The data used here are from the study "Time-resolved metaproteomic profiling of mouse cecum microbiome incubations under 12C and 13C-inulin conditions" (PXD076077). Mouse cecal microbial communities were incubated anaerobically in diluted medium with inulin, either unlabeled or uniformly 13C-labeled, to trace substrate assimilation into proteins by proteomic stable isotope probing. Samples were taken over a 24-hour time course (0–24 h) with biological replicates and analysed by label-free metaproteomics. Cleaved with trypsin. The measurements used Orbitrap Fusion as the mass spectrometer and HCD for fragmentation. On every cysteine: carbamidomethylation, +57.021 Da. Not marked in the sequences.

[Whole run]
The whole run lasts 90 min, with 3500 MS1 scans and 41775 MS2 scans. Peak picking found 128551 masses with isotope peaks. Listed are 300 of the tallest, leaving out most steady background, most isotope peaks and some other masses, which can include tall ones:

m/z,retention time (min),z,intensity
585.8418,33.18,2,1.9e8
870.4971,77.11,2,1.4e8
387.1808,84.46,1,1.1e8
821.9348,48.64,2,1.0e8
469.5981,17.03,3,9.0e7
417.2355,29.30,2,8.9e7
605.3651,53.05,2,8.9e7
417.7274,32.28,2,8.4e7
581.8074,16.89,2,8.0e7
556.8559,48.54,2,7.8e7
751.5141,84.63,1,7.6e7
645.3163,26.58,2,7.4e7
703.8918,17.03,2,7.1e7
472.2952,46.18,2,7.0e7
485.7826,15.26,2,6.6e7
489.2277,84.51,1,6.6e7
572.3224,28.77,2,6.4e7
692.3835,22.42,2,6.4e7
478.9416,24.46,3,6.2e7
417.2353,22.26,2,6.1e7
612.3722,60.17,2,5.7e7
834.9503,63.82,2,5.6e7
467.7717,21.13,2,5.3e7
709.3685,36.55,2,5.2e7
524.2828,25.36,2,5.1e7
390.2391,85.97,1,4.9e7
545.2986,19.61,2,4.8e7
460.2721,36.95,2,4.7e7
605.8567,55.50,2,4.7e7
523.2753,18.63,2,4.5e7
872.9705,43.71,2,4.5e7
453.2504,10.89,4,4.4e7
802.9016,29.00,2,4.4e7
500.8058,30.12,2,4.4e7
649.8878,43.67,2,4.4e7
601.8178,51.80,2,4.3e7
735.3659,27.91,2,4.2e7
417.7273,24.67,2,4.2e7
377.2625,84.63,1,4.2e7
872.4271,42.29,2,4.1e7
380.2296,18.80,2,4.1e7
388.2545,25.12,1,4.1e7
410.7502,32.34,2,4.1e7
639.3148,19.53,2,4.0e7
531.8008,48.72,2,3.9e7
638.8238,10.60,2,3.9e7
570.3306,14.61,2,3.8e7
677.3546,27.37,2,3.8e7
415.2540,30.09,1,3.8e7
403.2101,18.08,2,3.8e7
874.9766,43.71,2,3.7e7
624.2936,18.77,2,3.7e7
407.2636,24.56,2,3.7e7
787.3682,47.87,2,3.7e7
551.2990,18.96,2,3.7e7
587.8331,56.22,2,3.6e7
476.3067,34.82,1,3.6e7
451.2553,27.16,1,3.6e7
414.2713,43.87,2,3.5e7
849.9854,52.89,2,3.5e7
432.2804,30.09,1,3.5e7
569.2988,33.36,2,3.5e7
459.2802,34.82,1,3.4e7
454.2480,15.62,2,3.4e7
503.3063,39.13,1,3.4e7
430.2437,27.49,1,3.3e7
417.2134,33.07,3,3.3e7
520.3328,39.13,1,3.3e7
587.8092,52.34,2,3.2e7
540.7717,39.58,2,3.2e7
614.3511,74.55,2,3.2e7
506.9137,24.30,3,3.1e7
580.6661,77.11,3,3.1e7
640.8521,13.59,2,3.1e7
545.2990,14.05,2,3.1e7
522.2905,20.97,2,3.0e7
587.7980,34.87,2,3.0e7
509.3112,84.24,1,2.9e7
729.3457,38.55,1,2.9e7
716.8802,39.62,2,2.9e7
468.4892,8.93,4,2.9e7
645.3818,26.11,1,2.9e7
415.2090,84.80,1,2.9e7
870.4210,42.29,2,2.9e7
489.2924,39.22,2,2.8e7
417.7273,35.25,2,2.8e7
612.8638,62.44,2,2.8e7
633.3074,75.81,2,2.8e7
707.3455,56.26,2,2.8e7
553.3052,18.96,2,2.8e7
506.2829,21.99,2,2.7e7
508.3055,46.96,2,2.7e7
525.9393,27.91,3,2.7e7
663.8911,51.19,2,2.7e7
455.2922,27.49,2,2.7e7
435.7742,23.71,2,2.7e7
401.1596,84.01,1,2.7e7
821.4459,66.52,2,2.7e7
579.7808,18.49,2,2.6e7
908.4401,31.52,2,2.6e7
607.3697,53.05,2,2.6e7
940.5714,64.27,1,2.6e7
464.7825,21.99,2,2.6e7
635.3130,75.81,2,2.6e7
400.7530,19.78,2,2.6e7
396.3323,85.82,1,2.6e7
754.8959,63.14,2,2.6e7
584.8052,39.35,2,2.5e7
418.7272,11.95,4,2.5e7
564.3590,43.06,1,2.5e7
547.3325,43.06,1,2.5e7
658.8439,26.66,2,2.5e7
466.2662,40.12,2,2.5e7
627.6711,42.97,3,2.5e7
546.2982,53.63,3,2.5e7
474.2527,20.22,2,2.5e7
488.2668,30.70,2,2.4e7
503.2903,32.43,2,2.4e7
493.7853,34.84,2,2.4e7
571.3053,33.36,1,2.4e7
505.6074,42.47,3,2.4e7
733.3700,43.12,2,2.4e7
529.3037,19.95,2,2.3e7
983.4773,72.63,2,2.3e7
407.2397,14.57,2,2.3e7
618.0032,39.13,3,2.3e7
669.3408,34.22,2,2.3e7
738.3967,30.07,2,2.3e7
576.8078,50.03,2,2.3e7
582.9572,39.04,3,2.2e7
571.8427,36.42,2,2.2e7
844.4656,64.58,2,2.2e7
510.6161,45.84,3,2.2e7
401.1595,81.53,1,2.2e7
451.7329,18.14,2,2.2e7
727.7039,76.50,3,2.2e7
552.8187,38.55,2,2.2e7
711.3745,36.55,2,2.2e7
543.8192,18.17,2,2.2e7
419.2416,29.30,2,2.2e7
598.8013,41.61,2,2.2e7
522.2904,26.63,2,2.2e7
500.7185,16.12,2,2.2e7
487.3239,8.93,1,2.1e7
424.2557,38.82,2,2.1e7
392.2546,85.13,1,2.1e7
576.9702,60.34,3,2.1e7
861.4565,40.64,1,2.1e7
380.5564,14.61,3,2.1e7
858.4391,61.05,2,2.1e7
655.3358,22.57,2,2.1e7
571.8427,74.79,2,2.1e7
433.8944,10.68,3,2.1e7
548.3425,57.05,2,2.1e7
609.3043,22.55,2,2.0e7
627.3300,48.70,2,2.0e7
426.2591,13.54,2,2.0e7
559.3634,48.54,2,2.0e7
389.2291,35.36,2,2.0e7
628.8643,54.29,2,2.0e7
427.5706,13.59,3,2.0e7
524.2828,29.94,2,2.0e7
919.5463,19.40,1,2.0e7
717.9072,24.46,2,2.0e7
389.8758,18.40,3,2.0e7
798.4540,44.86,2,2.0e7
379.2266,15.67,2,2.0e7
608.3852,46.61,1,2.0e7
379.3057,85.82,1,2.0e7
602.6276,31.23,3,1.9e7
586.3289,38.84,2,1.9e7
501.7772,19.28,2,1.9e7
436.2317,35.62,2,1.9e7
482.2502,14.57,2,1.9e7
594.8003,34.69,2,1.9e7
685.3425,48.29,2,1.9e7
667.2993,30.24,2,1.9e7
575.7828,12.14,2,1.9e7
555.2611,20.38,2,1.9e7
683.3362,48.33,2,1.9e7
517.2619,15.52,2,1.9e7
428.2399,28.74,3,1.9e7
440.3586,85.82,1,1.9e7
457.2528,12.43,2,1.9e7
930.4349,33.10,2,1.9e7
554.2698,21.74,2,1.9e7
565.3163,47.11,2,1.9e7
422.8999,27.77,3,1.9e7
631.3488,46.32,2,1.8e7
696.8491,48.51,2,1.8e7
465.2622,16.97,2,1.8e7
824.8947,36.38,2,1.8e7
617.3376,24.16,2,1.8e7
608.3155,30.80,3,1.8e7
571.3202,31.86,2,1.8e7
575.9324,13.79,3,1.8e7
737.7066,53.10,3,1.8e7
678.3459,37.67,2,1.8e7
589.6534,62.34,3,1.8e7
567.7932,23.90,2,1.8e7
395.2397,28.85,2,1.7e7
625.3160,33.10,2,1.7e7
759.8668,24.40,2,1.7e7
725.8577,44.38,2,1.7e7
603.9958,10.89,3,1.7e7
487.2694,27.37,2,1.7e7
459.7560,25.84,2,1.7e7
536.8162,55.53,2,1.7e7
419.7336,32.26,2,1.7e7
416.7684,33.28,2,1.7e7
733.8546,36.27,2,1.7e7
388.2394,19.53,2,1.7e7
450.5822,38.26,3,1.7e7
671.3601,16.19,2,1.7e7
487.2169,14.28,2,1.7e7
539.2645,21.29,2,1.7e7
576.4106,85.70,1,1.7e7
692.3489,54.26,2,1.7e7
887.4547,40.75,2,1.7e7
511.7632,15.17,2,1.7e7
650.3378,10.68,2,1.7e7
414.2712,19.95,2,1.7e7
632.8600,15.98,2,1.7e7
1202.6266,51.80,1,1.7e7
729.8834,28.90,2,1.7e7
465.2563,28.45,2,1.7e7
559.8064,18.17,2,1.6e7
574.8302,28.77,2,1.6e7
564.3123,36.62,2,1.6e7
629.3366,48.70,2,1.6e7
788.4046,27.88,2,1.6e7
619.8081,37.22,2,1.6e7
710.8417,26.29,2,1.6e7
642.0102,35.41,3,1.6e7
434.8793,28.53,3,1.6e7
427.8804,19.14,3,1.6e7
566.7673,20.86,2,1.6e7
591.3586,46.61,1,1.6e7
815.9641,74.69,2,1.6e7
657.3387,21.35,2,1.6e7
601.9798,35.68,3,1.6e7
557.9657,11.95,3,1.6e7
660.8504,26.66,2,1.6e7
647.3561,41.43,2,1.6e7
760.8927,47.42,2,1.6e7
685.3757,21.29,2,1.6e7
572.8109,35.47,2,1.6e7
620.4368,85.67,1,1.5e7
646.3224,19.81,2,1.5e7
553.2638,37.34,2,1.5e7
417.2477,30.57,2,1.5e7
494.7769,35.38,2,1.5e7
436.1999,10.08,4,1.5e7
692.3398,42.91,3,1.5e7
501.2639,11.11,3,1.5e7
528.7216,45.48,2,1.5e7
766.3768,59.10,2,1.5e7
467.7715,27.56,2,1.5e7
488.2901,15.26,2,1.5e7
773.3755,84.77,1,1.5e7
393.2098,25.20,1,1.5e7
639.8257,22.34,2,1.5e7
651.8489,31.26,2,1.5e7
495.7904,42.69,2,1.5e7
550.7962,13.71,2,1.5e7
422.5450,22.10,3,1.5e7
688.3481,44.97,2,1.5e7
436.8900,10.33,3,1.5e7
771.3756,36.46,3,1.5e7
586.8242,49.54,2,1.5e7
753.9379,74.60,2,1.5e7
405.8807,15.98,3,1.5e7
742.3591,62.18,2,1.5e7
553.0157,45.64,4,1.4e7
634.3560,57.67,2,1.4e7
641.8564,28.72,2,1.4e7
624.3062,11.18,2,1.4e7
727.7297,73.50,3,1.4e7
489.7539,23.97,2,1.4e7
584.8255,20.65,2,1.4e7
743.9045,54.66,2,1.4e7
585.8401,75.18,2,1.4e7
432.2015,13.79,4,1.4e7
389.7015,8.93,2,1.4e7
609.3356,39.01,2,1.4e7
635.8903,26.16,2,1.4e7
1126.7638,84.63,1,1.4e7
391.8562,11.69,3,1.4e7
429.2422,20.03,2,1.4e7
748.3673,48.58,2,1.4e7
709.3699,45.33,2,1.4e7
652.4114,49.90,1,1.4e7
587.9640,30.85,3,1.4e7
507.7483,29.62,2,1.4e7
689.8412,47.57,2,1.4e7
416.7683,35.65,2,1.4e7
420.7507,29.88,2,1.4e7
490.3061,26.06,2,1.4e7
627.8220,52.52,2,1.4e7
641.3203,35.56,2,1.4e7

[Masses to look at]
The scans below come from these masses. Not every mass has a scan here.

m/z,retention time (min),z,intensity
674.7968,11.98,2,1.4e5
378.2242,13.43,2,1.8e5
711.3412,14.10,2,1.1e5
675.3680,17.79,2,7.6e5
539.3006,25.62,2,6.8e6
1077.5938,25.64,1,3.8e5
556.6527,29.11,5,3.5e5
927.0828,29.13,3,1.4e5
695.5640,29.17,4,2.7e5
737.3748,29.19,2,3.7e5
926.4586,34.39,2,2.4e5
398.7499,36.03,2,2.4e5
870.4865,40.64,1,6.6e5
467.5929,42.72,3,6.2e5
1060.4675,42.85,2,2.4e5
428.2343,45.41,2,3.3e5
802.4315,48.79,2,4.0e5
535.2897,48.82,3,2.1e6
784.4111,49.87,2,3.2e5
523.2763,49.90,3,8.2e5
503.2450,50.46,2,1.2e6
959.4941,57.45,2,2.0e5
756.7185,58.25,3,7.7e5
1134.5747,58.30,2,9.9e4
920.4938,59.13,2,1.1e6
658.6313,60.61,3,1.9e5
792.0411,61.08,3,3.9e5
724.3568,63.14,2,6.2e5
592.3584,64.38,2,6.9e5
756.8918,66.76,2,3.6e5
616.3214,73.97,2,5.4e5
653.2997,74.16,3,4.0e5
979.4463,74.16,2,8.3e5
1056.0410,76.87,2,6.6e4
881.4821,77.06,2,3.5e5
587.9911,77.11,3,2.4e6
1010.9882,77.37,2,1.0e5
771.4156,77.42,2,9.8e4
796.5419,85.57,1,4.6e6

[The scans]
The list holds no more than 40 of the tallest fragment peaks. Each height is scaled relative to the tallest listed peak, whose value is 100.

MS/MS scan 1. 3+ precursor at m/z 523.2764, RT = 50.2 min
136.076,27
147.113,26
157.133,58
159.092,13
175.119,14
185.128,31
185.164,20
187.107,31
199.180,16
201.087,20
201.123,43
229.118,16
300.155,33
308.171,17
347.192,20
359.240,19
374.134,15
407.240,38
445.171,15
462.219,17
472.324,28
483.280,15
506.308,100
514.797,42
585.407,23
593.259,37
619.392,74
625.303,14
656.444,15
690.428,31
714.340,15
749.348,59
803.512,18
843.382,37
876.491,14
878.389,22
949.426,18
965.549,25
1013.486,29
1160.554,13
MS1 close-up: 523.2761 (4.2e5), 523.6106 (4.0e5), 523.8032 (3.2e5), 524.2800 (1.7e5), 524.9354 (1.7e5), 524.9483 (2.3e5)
Explained peaks:
- b5, 506.308
- b6, 619.392
- y7, 749.348
- int LA-CO, 157.133
- b4, 407.240
- y5, 593.259
- int LA, 185.128
- b7, 690.428
- y1, 147.113
- y8, 878.389
- y3, 347.192
- int AE, 201.087
- y9, 949.426
- y4, 462.219
- b3, 308.171
- b9, 876.491
Proposed peptides:
#1 HGIVVLAEGVMDAEK (secure)

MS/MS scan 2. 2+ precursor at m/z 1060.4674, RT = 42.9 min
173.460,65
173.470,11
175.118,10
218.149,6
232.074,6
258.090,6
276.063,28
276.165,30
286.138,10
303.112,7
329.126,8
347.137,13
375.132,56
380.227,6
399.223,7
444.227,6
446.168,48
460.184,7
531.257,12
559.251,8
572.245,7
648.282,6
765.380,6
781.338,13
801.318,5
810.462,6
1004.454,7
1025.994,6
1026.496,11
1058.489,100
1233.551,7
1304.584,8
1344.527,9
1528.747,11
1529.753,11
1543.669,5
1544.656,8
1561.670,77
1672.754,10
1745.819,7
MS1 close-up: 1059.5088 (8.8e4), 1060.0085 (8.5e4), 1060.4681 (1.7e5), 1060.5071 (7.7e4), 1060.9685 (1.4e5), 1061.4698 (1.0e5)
Explained peaks:
- y14, 1561.670
- b3, 375.132
- b4, 446.168
- b2, 276.063
- a3, 347.137
- y14^2+, 781.338
- a5, 531.257
- int DVA, 286.138
- y14-NH3, 1544.656
- b5, 559.251
- int PCA, 329.126
- y12, 1304.584
- int DVAL, 399.223
- y11, 1233.551
- y9, 1004.454
- y16, 1745.819
- y6, 648.282
- int PC, 258.090
- y2, 218.149
- int CA, 232.074
- y14-H2O, 1543.669
Proposed peptides:
#1 CDVALPCATQNELEADDAK (secure)

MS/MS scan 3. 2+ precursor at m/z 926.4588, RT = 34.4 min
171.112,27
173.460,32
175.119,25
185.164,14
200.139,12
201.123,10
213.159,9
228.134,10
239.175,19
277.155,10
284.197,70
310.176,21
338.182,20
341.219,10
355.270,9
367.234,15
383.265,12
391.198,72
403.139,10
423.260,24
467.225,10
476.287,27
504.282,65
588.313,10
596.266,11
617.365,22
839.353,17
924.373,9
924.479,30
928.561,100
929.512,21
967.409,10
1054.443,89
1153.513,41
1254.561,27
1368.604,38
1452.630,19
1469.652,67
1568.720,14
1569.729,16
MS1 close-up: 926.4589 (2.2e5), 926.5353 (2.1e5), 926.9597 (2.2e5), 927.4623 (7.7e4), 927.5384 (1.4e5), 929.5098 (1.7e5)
Explained peaks:
- y8, 1054.443
- b3, 284.197
- y12, 1469.652
- y9, 1153.513
- y11, 1368.604
- y10, 1254.561
- b2, 171.112
- y1, 175.119
- y2, 338.182
- y12-NH3, 1452.630
- y6, 839.353
- y13 isotope, 1569.729
- int IV-CO, 185.164
- y13, 1568.720
- b4, 383.265
- y4, 596.266
- y7, 967.409
- int VT, 201.123
- y3, 467.225
- a4, 355.270
- int IV, 213.159
Proposed peptides:
#1 VAIVTNTVSQNEEEYR (secure)

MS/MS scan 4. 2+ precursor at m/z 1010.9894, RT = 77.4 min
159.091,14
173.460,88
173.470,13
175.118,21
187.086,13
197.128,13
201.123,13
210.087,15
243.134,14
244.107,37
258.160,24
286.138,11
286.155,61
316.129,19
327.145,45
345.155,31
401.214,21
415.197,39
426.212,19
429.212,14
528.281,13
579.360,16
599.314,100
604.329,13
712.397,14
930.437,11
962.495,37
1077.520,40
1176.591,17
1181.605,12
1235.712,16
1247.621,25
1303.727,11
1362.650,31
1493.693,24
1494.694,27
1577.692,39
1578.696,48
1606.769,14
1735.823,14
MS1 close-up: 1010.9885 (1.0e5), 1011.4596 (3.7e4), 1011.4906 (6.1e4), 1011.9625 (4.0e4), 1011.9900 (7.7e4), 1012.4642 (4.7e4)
Explained peaks:
- y5, 599.314
- y9, 1077.520
- b3, 415.197
- y8, 962.495
- y12, 1362.650
- y13 isotope, 1494.694
- y11, 1247.621
- y13, 1493.693
- y1, 175.118
- y3, 401.214
- y10, 1176.591
- y6, 712.397
- imm(W), 159.091
- y14, 1606.769
- b4, 528.281
- int DAV, 286.138
Proposed peptides:
#1 IWN[+0.9840]LMDAVDSYIPTPER (probable)

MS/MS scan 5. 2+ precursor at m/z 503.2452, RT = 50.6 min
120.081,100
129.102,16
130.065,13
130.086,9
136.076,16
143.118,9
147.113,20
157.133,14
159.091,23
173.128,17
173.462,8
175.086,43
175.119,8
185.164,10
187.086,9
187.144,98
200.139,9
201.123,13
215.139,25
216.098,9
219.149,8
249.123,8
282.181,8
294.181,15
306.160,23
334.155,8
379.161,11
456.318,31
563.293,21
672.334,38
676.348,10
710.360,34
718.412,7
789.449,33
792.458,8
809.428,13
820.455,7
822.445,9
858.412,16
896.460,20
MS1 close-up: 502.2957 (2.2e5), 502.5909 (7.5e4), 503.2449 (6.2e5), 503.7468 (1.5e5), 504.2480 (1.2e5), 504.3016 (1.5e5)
Explained peaks:
- imm(F), 120.081
- y5, 672.334
- a2, 306.160
- imm(W), 159.091
- y1, 147.113
- imm(Y), 136.076
- y6, 858.412
- y1-H2O, 129.102
- y2, 294.181
- int TNY, 379.161
- y1-NH3, 130.086
- b2, 334.155
Proposed peptides:
#1 FWTNYFK (probable)

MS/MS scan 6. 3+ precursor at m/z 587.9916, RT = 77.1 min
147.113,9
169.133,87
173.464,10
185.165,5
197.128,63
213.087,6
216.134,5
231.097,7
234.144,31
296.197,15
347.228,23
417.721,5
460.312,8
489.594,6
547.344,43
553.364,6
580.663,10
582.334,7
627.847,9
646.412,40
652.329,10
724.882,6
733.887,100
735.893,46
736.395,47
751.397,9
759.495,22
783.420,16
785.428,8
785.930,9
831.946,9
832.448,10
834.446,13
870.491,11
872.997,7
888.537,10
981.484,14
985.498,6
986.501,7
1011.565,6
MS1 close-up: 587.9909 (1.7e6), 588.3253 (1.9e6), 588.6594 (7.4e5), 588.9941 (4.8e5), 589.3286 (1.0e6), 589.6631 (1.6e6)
Explained peaks:
- y14^2+, 733.887
- a2, 169.133
- b2, 197.128
- y5, 547.344
- y6, 646.412
- y2, 234.144
- y3, 347.228
- y7, 759.495
- y15^2+, 783.420
- b3, 296.197
- y16^2+ isotope, 832.448
- b7, 652.329
- y16^2+, 831.946
- y12^2+, 627.847
- b8, 751.397
- y1, 147.113
- y4, 460.312
- y14^3+, 489.594
- y14-H2O^2+, 724.882
- y9, 1011.565
- int PD, 213.087
- y2-H2O, 216.134
Proposed peptides:
#1 VPVPDGSVTELVSILSK with a sodium ion in place of a proton (+21.982 Da); the site is not settled (probable)

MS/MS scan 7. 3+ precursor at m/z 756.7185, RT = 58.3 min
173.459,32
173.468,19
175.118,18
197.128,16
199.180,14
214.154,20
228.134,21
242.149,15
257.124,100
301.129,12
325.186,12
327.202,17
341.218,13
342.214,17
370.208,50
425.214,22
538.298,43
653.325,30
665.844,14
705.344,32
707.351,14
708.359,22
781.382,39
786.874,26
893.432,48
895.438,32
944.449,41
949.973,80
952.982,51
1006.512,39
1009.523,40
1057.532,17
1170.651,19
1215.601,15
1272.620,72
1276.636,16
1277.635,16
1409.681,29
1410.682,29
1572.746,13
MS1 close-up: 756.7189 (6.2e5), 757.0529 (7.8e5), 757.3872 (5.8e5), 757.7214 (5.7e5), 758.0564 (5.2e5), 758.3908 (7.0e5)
Explained peaks:
- b3, 257.124
- y16^2+, 949.973
- y11, 1272.620
- b4, 370.208
- y15^2+, 893.432
- y4, 538.298
- y7, 944.449
- y6, 781.382
- y17^2+, 1006.512
- y12^2+, 705.344
- y5, 653.325
- y12 isotope, 1410.682
- y12, 1409.681
- y13^2+, 786.874
- y3, 425.214
- int IN, 228.134
- int QI-CO, 214.154
- y1, 175.118
- a4, 342.214
- y8, 1057.532
- int INV, 327.202
- int QI, 242.149
- y10, 1215.601
- int IIN, 341.218
- y13, 1572.746
- int YH, 301.129
Proposed peptides:
#1 GAQIINVYHGGTLYQDLSYR (secure)

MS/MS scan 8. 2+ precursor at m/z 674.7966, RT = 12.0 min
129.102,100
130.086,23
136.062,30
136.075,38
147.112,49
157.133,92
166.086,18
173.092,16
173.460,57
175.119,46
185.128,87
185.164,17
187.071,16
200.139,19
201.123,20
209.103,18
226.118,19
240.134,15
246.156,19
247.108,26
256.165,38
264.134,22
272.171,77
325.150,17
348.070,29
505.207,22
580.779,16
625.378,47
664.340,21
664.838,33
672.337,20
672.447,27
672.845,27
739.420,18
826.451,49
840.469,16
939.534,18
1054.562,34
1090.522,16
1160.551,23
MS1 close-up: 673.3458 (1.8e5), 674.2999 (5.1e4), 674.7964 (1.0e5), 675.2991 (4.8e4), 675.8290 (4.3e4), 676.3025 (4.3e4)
Explained peaks: nothing assigned
Proposed peptides: none found

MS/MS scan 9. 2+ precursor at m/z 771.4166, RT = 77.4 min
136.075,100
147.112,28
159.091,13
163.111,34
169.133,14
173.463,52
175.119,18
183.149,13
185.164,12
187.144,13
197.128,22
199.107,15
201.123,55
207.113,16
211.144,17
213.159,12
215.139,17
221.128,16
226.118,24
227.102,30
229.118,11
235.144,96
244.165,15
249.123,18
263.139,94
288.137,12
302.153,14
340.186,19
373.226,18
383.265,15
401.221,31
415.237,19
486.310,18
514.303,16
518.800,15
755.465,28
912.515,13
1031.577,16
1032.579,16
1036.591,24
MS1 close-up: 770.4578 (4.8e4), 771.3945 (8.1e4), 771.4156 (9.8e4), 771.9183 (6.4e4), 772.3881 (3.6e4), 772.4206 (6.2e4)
Explained peaks:
- imm(Y), 136.075
- a2, 235.144
- b2, 263.139
- y2-NH3, 201.123
- y1, 147.112
- int PEI, 340.186
- y9 isotope, 1032.579
- y9, 1031.577
Proposed peptides:
#1 YVFTPEIFDVLAK (probable)

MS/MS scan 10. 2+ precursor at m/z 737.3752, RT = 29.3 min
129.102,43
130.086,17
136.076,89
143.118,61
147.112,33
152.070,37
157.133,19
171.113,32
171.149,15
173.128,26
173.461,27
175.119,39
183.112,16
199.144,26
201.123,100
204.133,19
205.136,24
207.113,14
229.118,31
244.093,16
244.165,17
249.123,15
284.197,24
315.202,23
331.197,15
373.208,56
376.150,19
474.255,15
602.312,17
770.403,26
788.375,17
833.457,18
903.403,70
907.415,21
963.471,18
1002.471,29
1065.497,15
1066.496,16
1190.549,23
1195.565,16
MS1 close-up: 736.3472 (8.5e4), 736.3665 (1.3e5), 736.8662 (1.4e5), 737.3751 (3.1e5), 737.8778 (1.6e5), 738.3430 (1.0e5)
Explained peaks:
- y8, 903.403
- a2, 143.118
- y3, 373.208
- y1-H2O, 129.102
- y1, 147.112
- b2, 171.113
- y9, 1002.471
- b3, 284.197
- y11, 1190.549
- y7, 788.375
- y5, 602.312
- y1-NH3, 130.086
- y4, 474.255
Proposed peptides:
#1 GILSTVN[+0.9840]GEQTPEK (secure)

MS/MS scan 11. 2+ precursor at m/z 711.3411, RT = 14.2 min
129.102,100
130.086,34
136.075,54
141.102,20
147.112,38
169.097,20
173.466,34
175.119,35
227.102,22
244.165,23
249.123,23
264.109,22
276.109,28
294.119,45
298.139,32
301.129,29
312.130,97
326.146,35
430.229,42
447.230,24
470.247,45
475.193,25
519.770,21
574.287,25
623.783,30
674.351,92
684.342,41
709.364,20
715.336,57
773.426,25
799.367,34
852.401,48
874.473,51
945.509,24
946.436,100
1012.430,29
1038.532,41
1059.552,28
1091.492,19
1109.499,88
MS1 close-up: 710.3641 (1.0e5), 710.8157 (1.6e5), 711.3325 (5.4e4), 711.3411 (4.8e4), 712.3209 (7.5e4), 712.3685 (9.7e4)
Explained peaks:
- y1-H2O, 129.102
- y4, 430.229
- y1, 147.112
- y1-NH3, 130.086
- a2, 249.123
Proposed peptides:
#1 FECADAGIKPGEK (uncertain)

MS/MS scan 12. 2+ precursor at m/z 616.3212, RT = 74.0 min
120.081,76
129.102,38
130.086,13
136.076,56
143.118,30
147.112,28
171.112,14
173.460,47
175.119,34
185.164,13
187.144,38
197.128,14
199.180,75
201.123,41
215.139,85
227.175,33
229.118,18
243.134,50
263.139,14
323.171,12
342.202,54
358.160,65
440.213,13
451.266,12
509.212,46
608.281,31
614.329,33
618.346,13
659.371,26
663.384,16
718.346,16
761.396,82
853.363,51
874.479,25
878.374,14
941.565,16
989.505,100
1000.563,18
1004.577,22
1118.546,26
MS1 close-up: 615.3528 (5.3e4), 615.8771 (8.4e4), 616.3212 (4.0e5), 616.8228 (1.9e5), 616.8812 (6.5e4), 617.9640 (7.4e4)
Explained peaks:
- y7, 989.505
- a2, 215.139
- y5, 761.396
- imm(F), 120.081
- b3, 358.160
- imm(Y), 136.076
- b2, 243.134
- int DI-CO, 201.123
- y1, 175.119
- y4, 614.329
- y8, 1118.546
- y6, 874.479
- int DI, 229.118
- y3, 451.266
Proposed peptides:
#1 LEDIFYYLR (secure)

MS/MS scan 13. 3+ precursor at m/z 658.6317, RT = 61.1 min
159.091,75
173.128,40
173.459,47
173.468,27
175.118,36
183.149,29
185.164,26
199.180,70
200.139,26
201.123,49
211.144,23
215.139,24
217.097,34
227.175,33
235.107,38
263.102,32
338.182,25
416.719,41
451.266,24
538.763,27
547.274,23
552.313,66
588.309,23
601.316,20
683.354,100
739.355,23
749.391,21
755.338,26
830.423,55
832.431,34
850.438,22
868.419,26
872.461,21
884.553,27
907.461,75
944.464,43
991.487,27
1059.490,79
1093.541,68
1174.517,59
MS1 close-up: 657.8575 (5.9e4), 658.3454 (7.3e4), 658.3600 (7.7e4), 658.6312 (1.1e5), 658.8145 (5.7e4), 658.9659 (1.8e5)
Explained peaks:
- b2, 201.123
- a2, 173.128
- y6, 755.338
- y7, 868.419
Proposed peptides:
#1 ISPDSDEAYQLAQDFM[+15.9949]K (uncertain)

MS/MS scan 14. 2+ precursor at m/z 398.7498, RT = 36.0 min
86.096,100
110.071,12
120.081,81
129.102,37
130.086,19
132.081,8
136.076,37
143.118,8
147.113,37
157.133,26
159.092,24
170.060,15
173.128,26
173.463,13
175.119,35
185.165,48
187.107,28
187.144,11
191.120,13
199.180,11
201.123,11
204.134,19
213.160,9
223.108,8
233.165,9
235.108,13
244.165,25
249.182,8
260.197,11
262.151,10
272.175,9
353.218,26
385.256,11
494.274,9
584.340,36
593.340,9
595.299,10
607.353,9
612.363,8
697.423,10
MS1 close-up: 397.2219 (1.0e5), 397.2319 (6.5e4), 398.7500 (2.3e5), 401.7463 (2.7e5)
Explained peaks:
- imm(L/I), 86.096
- y1-H2O, 129.102
- y1, 147.113
- b4, 353.218
- a2, 157.133
- y2, 244.165
- y1-NH3, 130.086
- y6, 612.363
Proposed peptides:
#1 IAPAISPK (favoured)

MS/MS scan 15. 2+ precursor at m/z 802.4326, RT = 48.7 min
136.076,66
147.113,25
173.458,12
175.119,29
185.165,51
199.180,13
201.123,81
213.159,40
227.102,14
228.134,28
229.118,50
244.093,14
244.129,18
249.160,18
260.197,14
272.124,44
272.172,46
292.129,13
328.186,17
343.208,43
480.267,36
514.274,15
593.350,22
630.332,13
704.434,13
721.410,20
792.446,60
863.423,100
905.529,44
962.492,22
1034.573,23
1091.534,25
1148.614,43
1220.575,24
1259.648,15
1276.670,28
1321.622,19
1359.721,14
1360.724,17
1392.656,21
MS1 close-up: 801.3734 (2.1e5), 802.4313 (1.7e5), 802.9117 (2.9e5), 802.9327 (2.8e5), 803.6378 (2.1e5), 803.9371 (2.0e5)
Explained peaks:
- a2, 201.123
- y7, 792.446
- b2, 229.118
- y2, 272.172
- y8, 905.529
- y10, 1148.614
- y3, 343.208
- y4, 480.267
- y1, 175.119
- int VQ, 228.134
- y11, 1276.670
- y9, 1034.573
- y5, 593.350
- y6, 721.410
- b3, 328.186
- y11-NH3, 1259.648
- int NE, 244.093
- y11-NH3^2+, 630.332
Proposed peptides:
#1 DIVQNEIAQIHAPR (secure)
Probably co-isolated: VLATEEVPEIEGYR [z=2] - b2 213.159, y7 863.423, y8 962.492, y9 1091.534, y10 1220.575, y11 1321.622, y12 1392.656

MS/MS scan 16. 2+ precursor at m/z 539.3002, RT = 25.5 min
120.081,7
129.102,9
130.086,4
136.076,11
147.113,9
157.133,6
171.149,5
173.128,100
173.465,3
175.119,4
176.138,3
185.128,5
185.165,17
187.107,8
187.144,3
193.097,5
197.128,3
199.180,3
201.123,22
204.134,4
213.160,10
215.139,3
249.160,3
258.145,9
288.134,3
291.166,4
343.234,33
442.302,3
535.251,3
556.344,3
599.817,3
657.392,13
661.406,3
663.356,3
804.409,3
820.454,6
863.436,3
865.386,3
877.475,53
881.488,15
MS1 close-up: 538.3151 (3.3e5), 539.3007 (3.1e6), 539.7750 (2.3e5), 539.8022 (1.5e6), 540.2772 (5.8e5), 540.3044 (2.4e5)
Explained peaks:
- a2, 173.128
- y8, 877.475
- y3, 343.234
- b2, 201.123
- y6, 657.392
- imm(Y), 136.076
- y1, 147.113
- y1-H2O, 129.102
- b3, 258.145
- y7, 820.454
- y1-NH3, 130.086
- y5, 556.344
- int VP, 197.128
- y4, 442.302
Proposed peptides:
#1 SLGYTNVPVK (secure)

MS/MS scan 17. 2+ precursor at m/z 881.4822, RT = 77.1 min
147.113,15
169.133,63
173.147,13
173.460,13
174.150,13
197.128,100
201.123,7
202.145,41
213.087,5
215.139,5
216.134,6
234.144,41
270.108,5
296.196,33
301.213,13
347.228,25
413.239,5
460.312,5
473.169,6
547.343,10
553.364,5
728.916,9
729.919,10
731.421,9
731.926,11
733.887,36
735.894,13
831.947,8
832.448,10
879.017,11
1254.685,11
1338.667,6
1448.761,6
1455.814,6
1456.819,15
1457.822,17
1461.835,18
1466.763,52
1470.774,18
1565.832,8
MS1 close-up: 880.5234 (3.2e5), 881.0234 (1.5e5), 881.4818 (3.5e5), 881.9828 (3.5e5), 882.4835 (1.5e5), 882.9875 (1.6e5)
The same neutral mass as scan 6, in a different charge state and at about the same time. The peaks in common include scan 6's b3, y1, y2, y3, y4, y5, y14^2+ and y16^2+.
Explained peaks:
- b2, 197.128
- a2, 169.133
- y14, 1466.763
- y2, 234.144
- y14^2+, 733.887
- b3, 296.196
- y3, 347.228
- y1, 147.113
- y12, 1254.685
- y16^2+ isotope, 832.448
- y5, 547.343
- y16^2+, 831.947
- y15, 1565.832
- int VT, 201.123
- y14-H2O, 1448.761
- y2-H2O, 216.134
- int PD, 213.087
- int PDG, 270.108
- y4, 460.312
Proposed peptides:
#1 VPVPDGSVTELVSILSK, carrying a sodium ion in place of a proton (+21.982 Da) at an undetermined site (probable)

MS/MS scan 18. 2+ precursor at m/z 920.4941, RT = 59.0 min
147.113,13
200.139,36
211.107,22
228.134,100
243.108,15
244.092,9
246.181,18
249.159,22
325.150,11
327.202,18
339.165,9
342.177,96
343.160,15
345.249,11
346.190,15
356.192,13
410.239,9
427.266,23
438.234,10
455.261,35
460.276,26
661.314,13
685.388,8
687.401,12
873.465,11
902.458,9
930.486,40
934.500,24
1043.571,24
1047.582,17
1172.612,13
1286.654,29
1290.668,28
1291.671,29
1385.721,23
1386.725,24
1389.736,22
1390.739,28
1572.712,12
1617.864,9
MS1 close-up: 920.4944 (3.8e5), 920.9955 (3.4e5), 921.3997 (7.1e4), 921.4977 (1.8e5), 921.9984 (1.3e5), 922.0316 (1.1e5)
Explained peaks:
- b2, 228.134
- b3, 342.177
- y9, 930.486
- a2, 200.139
- b4, 455.261
- y12, 1286.654
- y4, 460.276
- y13 isotope, 1386.725
- y10, 1043.571
- a4, 427.266
- y13, 1385.721
- b2-NH3, 211.107
- y2, 246.181
- int NIV, 327.202
- int QN, 243.108
- int VNE, 343.160
- y1, 147.113
- int QNI, 356.192
- y11, 1172.612
- y6, 687.401
- y8, 873.465
- b3-NH3, 325.150
- y3, 345.249
- b4-NH3, 438.234
- int NE, 244.092
Proposed peptides:
#1 VQNIVNELGGENIDVVK (secure)

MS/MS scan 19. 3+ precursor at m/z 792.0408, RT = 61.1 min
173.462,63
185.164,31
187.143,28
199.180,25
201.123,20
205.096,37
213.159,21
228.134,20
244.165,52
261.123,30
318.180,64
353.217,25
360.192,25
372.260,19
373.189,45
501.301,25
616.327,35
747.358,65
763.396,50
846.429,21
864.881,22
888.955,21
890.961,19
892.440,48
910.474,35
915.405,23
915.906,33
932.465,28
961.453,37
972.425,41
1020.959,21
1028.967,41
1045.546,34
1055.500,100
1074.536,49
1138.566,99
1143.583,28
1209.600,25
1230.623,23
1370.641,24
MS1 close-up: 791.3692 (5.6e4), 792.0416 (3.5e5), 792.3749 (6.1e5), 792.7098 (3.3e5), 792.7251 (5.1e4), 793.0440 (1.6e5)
Explained peaks:
- y8, 1055.500
- b3, 318.180
- y2, 244.165
- y6, 763.396
- y7, 892.440
- y16^2+, 972.425
- y17^2+, 1028.967
- b2, 205.096
- y5, 616.327
- y15^2+ isotope, 915.906
- y4, 501.301
- y11, 1370.641
- y15^2+, 915.405
- y14^2+, 864.881
- int LN, 228.134
- int SI, 201.123
- y3, 372.260
Proposed peptides:
#1 FGILNTNEDDSIYEFDEKPK (secure)

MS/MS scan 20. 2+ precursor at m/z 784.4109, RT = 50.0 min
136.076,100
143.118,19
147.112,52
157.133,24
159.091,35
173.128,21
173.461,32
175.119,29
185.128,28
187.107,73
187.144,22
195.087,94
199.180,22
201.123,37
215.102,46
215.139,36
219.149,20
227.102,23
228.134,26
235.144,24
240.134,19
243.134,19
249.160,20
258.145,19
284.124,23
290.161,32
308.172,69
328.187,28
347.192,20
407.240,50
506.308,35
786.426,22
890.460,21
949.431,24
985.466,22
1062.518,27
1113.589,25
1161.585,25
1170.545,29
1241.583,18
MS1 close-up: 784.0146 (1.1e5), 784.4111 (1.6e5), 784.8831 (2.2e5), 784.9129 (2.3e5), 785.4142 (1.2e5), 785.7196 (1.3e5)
Same neutral mass as scan 1, at another charge and at about the same time. Recurring here: that scan's b3, b4, b5, y1, y3 and y9.
Explained peaks:
- b2, 195.087
- b3, 308.172
- y1, 147.112
- b4, 407.240
- b5, 506.308
- b3-H2O, 290.161
- y10, 1062.518
- y11, 1161.585
- y9, 949.431
- y3, 347.192
- y2-H2O, 258.145
Proposed peptides:
#1 HGIVVLAEGVMDAEK (secure)
Probably co-isolated: DVLAGQSEFAFQEK [z=2] - b2 215.102, b3 328.187, y8 985.466, y10 1170.545, y11 1241.583

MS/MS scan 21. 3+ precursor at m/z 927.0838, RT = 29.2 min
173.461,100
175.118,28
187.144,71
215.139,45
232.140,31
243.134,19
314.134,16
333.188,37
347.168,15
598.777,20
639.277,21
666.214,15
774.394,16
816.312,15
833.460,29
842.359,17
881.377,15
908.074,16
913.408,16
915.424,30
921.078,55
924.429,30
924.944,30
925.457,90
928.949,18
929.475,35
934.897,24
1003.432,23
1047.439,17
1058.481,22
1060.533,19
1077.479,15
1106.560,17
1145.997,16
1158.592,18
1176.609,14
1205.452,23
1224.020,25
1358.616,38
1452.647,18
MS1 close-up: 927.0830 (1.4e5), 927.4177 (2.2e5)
Explained peaks:
- a2, 187.144
- precursor-H2O^3+, 921.078
- b2, 215.139
- y3, 333.188
- y1, 175.118
- b21^2+, 1224.020
- y17^2+, 934.897
- y18^2+, 1003.432
- y10, 1058.481
- b12-NH3, 1452.647
- b6, 774.394
- b15-NH3^2+, 881.377
Proposed peptides:
#1 LTQFHFHWGNSNDHGSEHTVDGTR (probable)

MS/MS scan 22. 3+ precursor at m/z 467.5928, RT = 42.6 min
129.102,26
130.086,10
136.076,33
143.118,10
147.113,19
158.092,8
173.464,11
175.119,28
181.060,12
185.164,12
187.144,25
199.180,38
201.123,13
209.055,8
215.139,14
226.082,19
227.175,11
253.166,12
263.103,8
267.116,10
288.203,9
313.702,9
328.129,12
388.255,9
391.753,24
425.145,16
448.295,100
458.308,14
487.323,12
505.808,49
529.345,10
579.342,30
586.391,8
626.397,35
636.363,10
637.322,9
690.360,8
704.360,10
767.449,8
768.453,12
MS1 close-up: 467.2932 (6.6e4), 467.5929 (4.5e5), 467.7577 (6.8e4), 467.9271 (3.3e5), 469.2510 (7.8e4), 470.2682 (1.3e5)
Explained peaks:
- y8^2+, 448.295
- y9^2+, 505.808
- int II-CO, 199.180
- y6, 626.397
- y10^2+, 579.342
- y1, 175.119
- y7^2+, 391.753
- b2-H2O, 226.082
- y4, 458.308
- int II, 227.175
- y11^2+, 636.363
- y5, 529.345
- y2, 288.203
- y6^2+, 313.702
- y1-NH3, 158.092
- int FD, 263.103
Proposed peptides:
#1 ENFDLRPAGIIR (secure)

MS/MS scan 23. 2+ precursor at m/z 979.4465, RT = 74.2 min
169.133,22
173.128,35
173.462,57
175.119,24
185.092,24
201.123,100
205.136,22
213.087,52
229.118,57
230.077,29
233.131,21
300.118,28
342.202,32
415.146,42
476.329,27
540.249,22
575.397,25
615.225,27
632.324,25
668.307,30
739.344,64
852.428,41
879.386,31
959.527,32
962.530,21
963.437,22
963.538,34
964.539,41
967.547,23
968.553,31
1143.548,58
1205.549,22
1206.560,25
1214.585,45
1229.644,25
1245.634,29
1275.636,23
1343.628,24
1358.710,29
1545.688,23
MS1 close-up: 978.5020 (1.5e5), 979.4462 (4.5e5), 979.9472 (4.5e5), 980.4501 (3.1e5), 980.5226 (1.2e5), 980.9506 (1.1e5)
Explained peaks:
- b2, 201.123
- y6, 739.344
- y9, 1143.548
- y10, 1214.585
- int PDSD, 415.146
- y7, 852.428
- a2, 173.128
- y15^2+, 879.386
- y5, 668.307
- int SPD, 300.118
- int PDSDEA, 615.225
- y11, 1343.628
- y13, 1545.688
- y4, 540.249
Proposed peptides:
#1 ISPDSDEAYQLAQDFMK (secure)

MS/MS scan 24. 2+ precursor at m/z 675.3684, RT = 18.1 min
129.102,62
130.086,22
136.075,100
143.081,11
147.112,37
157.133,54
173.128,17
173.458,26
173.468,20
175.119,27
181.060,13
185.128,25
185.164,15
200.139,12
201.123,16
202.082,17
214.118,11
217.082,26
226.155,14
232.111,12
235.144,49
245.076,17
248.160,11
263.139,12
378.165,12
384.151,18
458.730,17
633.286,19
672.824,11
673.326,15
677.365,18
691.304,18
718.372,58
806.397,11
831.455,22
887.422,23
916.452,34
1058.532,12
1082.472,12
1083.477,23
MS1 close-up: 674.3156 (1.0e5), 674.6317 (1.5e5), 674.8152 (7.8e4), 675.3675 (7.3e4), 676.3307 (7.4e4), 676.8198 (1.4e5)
Explained peaks: nothing assigned
Proposed peptides: unassigned

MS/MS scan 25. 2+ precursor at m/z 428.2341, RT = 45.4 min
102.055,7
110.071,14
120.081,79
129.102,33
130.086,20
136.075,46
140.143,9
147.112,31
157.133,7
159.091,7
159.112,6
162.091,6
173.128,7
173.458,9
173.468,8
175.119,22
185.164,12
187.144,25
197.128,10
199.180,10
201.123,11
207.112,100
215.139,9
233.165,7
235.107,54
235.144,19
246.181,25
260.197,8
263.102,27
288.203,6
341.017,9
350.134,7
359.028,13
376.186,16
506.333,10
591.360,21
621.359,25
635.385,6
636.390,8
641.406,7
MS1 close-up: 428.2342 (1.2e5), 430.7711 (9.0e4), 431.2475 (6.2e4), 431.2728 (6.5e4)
Explained peaks:
- a2, 207.112
- imm(F), 120.081
- b2, 235.107
- y1-H2O, 129.102
- y1, 147.112
- int FD, 263.102
- y5, 621.359
- y1-NH3, 130.086
- y4, 506.333
- y2, 260.197
- b3, 350.134
Proposed peptides:
#1 SFDFVIK (outside chance)
#2 YADFVIK (outside chance)
The evidence is split between these peptides.

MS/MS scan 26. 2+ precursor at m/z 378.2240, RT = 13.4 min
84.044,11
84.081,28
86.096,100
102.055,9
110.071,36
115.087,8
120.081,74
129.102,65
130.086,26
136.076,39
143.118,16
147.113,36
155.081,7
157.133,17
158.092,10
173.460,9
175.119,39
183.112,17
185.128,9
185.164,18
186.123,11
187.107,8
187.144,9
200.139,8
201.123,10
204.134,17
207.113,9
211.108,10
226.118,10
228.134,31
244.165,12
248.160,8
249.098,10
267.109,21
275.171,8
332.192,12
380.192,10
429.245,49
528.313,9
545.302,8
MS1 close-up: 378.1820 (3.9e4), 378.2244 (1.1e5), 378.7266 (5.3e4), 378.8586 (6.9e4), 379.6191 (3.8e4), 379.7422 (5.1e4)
Explained peaks:
- imm(L/I), 86.096
- y1-H2O, 129.102
- y5, 429.245
- y1, 147.113
- b2, 228.134
- imm(K-NH3), 84.081
- y1-NH3, 130.086
- y2, 204.134
- y4, 332.192
- y2-H2O, 186.123
- b2-NH3, 211.108
- int PGA, 226.118
- y6, 528.313
- a2, 200.139
- y3, 275.171
- y2-NH3, 187.107
Proposed peptides:
#1 LNVPGAGK (secure)

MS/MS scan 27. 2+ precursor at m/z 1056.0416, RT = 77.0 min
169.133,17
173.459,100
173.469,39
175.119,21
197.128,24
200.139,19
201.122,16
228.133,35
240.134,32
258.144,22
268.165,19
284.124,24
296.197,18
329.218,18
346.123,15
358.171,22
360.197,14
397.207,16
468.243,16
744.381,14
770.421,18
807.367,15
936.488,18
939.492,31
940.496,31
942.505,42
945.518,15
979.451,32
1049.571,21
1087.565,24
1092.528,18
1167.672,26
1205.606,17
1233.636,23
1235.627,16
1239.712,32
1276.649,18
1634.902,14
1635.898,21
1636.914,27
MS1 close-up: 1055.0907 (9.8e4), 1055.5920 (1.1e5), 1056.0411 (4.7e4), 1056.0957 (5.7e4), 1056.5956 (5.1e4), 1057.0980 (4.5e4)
Explained peaks:
- y9, 979.451
- y17^2+, 940.496
- y2-H2O, 258.144
- y10, 1092.528
- y12, 1276.649
- y11, 1205.606
- y7, 807.367
- b3, 346.123
Proposed peptides:
#1 TEDVYLLAILTAAQANM[+15.9949]EK as its M+1 isotope (probable)

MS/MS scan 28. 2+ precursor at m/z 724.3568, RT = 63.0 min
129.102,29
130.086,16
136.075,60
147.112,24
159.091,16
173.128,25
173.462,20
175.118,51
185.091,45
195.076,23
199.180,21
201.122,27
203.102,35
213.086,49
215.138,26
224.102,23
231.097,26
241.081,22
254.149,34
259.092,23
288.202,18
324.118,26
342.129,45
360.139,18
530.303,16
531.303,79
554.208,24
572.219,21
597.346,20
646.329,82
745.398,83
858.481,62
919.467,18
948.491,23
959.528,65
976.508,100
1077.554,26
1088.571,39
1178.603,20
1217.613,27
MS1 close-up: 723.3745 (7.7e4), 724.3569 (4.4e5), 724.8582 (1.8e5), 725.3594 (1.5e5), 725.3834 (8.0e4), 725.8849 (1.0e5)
Explained peaks:
- y6, 745.398
- y5, 646.329
- y4, 531.303
- y8, 959.528
- y7, 858.481
- y1, 175.118
- b2-H2O, 213.086
- b3-H2O, 342.129
- y9, 1088.571
- a2, 203.102
- y10, 1217.613
- int TL, 215.138
- b2, 231.097
- int EE, 259.092
- int EE-H2O, 241.081
- b5-H2O, 572.219
- b3, 360.139
- y2, 288.202
- imm(W), 159.091
Proposed peptides:
#1 ETEETLVDGWLR (secure)

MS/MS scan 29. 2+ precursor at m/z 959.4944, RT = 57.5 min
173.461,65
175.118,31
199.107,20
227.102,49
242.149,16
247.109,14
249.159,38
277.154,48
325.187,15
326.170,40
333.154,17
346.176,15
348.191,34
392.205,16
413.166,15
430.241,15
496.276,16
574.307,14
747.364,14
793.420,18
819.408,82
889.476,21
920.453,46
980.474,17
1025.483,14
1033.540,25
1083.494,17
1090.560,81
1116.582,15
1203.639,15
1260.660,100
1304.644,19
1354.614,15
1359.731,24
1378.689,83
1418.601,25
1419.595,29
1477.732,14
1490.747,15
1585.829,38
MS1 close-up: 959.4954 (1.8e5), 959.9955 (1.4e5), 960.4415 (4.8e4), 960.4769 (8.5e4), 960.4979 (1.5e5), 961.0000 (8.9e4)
Explained peaks:
- y13, 1260.660
- y8, 819.408
- y11, 1090.560
- y9, 920.453
- int PEV, 326.170
- y16, 1585.829
- y1, 175.118
- y10, 1033.540
- y14, 1359.731
- y16^2+, 793.420
- b3, 333.154
- int PEVGL, 496.276
- y12, 1203.639
Proposed peptides:
#1 FGQPEVGLGITPGFGGTQR (secure)

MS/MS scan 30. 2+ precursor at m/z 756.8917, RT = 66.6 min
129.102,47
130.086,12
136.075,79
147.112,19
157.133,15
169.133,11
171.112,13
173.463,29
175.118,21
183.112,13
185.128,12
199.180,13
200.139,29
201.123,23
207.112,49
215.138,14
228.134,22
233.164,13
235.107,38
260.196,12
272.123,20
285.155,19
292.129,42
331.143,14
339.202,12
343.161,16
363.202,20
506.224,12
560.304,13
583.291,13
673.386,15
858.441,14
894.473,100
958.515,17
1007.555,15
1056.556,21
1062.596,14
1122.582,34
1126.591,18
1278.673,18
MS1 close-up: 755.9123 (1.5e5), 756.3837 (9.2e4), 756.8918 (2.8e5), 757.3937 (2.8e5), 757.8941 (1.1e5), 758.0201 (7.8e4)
Explained peaks:
- y7, 894.473
- imm(Y), 136.075
- a2, 207.112
- y1-H2O, 129.102
- b3, 292.129
- b2, 235.107
- y9, 1122.582
- int AGV, 228.134
- int GVD, 272.123
- y1, 147.112
- y11, 1278.673
- int AGVD, 343.161
- y8, 1007.555
- int TL, 215.138
- y4, 583.291
- b5, 506.224
- y2, 260.196
- y1-NH3, 130.086
Proposed peptides:
#1 YAGVDIPTLCYLK (secure)

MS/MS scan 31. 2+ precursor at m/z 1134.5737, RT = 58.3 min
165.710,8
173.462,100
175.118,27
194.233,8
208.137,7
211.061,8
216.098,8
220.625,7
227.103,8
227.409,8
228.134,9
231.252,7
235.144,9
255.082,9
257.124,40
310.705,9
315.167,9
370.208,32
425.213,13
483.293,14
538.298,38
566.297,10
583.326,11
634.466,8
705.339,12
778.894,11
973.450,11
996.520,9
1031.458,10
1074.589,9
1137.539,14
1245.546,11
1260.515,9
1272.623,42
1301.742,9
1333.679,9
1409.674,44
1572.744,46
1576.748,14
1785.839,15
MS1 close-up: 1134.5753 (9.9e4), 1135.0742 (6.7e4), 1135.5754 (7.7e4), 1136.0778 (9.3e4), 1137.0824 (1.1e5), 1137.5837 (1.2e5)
Same neutral mass as scan 7, in a different charge state and at about the same time. The peaks in common include scan 7's b4, y1, y3, y4, y11, y12, y12^2+ and y13.
Explained peaks:
- y13, 1572.744
- y12, 1409.674
- y11, 1272.623
- b3, 257.124
- y4, 538.298
- b4, 370.208
- y1, 175.118
- y15, 1785.839
- b5, 483.293
- y3, 425.213
- y12^2+, 705.339
- b9, 996.520
- int IN, 228.134
- int GGT, 216.098
Proposed peptides:
#1 GAQIINVYHGGTLYQDLSYR (probable)

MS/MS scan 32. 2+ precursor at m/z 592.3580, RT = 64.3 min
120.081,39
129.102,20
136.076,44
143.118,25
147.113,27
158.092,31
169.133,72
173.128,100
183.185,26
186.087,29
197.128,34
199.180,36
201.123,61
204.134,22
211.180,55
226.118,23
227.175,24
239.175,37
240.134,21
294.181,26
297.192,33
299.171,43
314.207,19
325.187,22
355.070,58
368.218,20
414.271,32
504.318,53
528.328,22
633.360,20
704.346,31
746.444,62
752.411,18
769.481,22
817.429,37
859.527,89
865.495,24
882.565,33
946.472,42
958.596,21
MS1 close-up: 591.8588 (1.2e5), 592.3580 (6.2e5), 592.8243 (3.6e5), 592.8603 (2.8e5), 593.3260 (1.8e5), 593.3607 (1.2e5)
Explained peaks:
- y7, 859.527
- y6, 746.444
- y4, 504.318
- imm(F), 120.081
- a4, 297.192
- y1, 147.113
- y2, 294.181
- b3, 226.118
- y9^2+, 528.328
- b4, 325.187
- y8, 958.596
- y1-H2O, 129.102
- y5, 633.360
Proposed peptides:
#1 AGPVLLEPIFK (secure)

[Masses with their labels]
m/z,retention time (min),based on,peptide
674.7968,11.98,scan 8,no label
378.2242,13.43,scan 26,LNVPGAGK
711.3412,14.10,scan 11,FECADAGIKPGEK (uncertain)
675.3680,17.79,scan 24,no label
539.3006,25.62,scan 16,SLGYTNVPVK
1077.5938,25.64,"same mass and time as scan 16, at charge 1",SLGYTNVPVK
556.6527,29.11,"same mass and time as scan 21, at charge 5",LTQFHFHWGNSNDHGSEHTVDGTR
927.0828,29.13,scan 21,LTQFHFHWGNSNDHGSEHTVDGTR
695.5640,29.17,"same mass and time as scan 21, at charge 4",LTQFHFHWGNSNDHGSEHTVDGTR
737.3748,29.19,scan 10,GILSTVN[+0.9840]GEQTPEK
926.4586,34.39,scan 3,VAIVTNTVSQNEEEYR
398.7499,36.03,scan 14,IAPAISPK (uncertain)
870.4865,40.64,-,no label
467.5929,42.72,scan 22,ENFDLRPAGIIR
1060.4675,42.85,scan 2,CDVALPCATQNELEADDAK
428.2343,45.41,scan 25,SFDFVIK (only a guess)
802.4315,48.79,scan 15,DIVQNEIAQIHAPR
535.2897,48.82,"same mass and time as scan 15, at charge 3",DIVQNEIAQIHAPR
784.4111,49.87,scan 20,HGIVVLAEGVMDAEK
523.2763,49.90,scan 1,HGIVVLAEGVMDAEK
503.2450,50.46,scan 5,FWTNYFK
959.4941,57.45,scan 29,FGQPEVGLGITPGFGGTQR
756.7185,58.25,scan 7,GAQIINVYHGGTLYQDLSYR
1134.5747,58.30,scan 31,GAQIINVYHGGTLYQDLSYR
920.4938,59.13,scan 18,VQNIVNELGGENIDVVK
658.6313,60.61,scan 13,ISPDSDEAYQLAQDFM[+15.9949]K (uncertain)
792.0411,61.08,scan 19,FGILNTNEDDSIYEFDEKPK
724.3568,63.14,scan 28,ETEETLVDGWLR
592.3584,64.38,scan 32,AGPVLLEPIFK
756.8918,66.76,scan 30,YAGVDIPTLCYLK
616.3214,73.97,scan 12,LEDIFYYLR
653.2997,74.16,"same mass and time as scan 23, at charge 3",ISPDSDEAYQLAQDFMK
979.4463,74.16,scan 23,ISPDSDEAYQLAQDFMK
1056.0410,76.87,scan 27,TEDVYLLAILTAAQANM[+15.9949]EK as its M+1 isotope
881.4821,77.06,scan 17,"VPVPDGSVTELVSILSK and a sodium ion in place of a proton (+21.982 Da), position not fixed by the fragments"
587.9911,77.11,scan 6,VPVPDGSVTELVSILSK with a sodium ion in place of a proton (+21.982 Da); the site is not settled
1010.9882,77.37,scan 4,IWN[+0.9840]LMDAVDSYIPTPER
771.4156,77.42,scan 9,YVFTPEIFDVLAK
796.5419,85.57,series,"likely a PEG-type polymer or detergent, in a series 44.026 Da apart in neutral mass"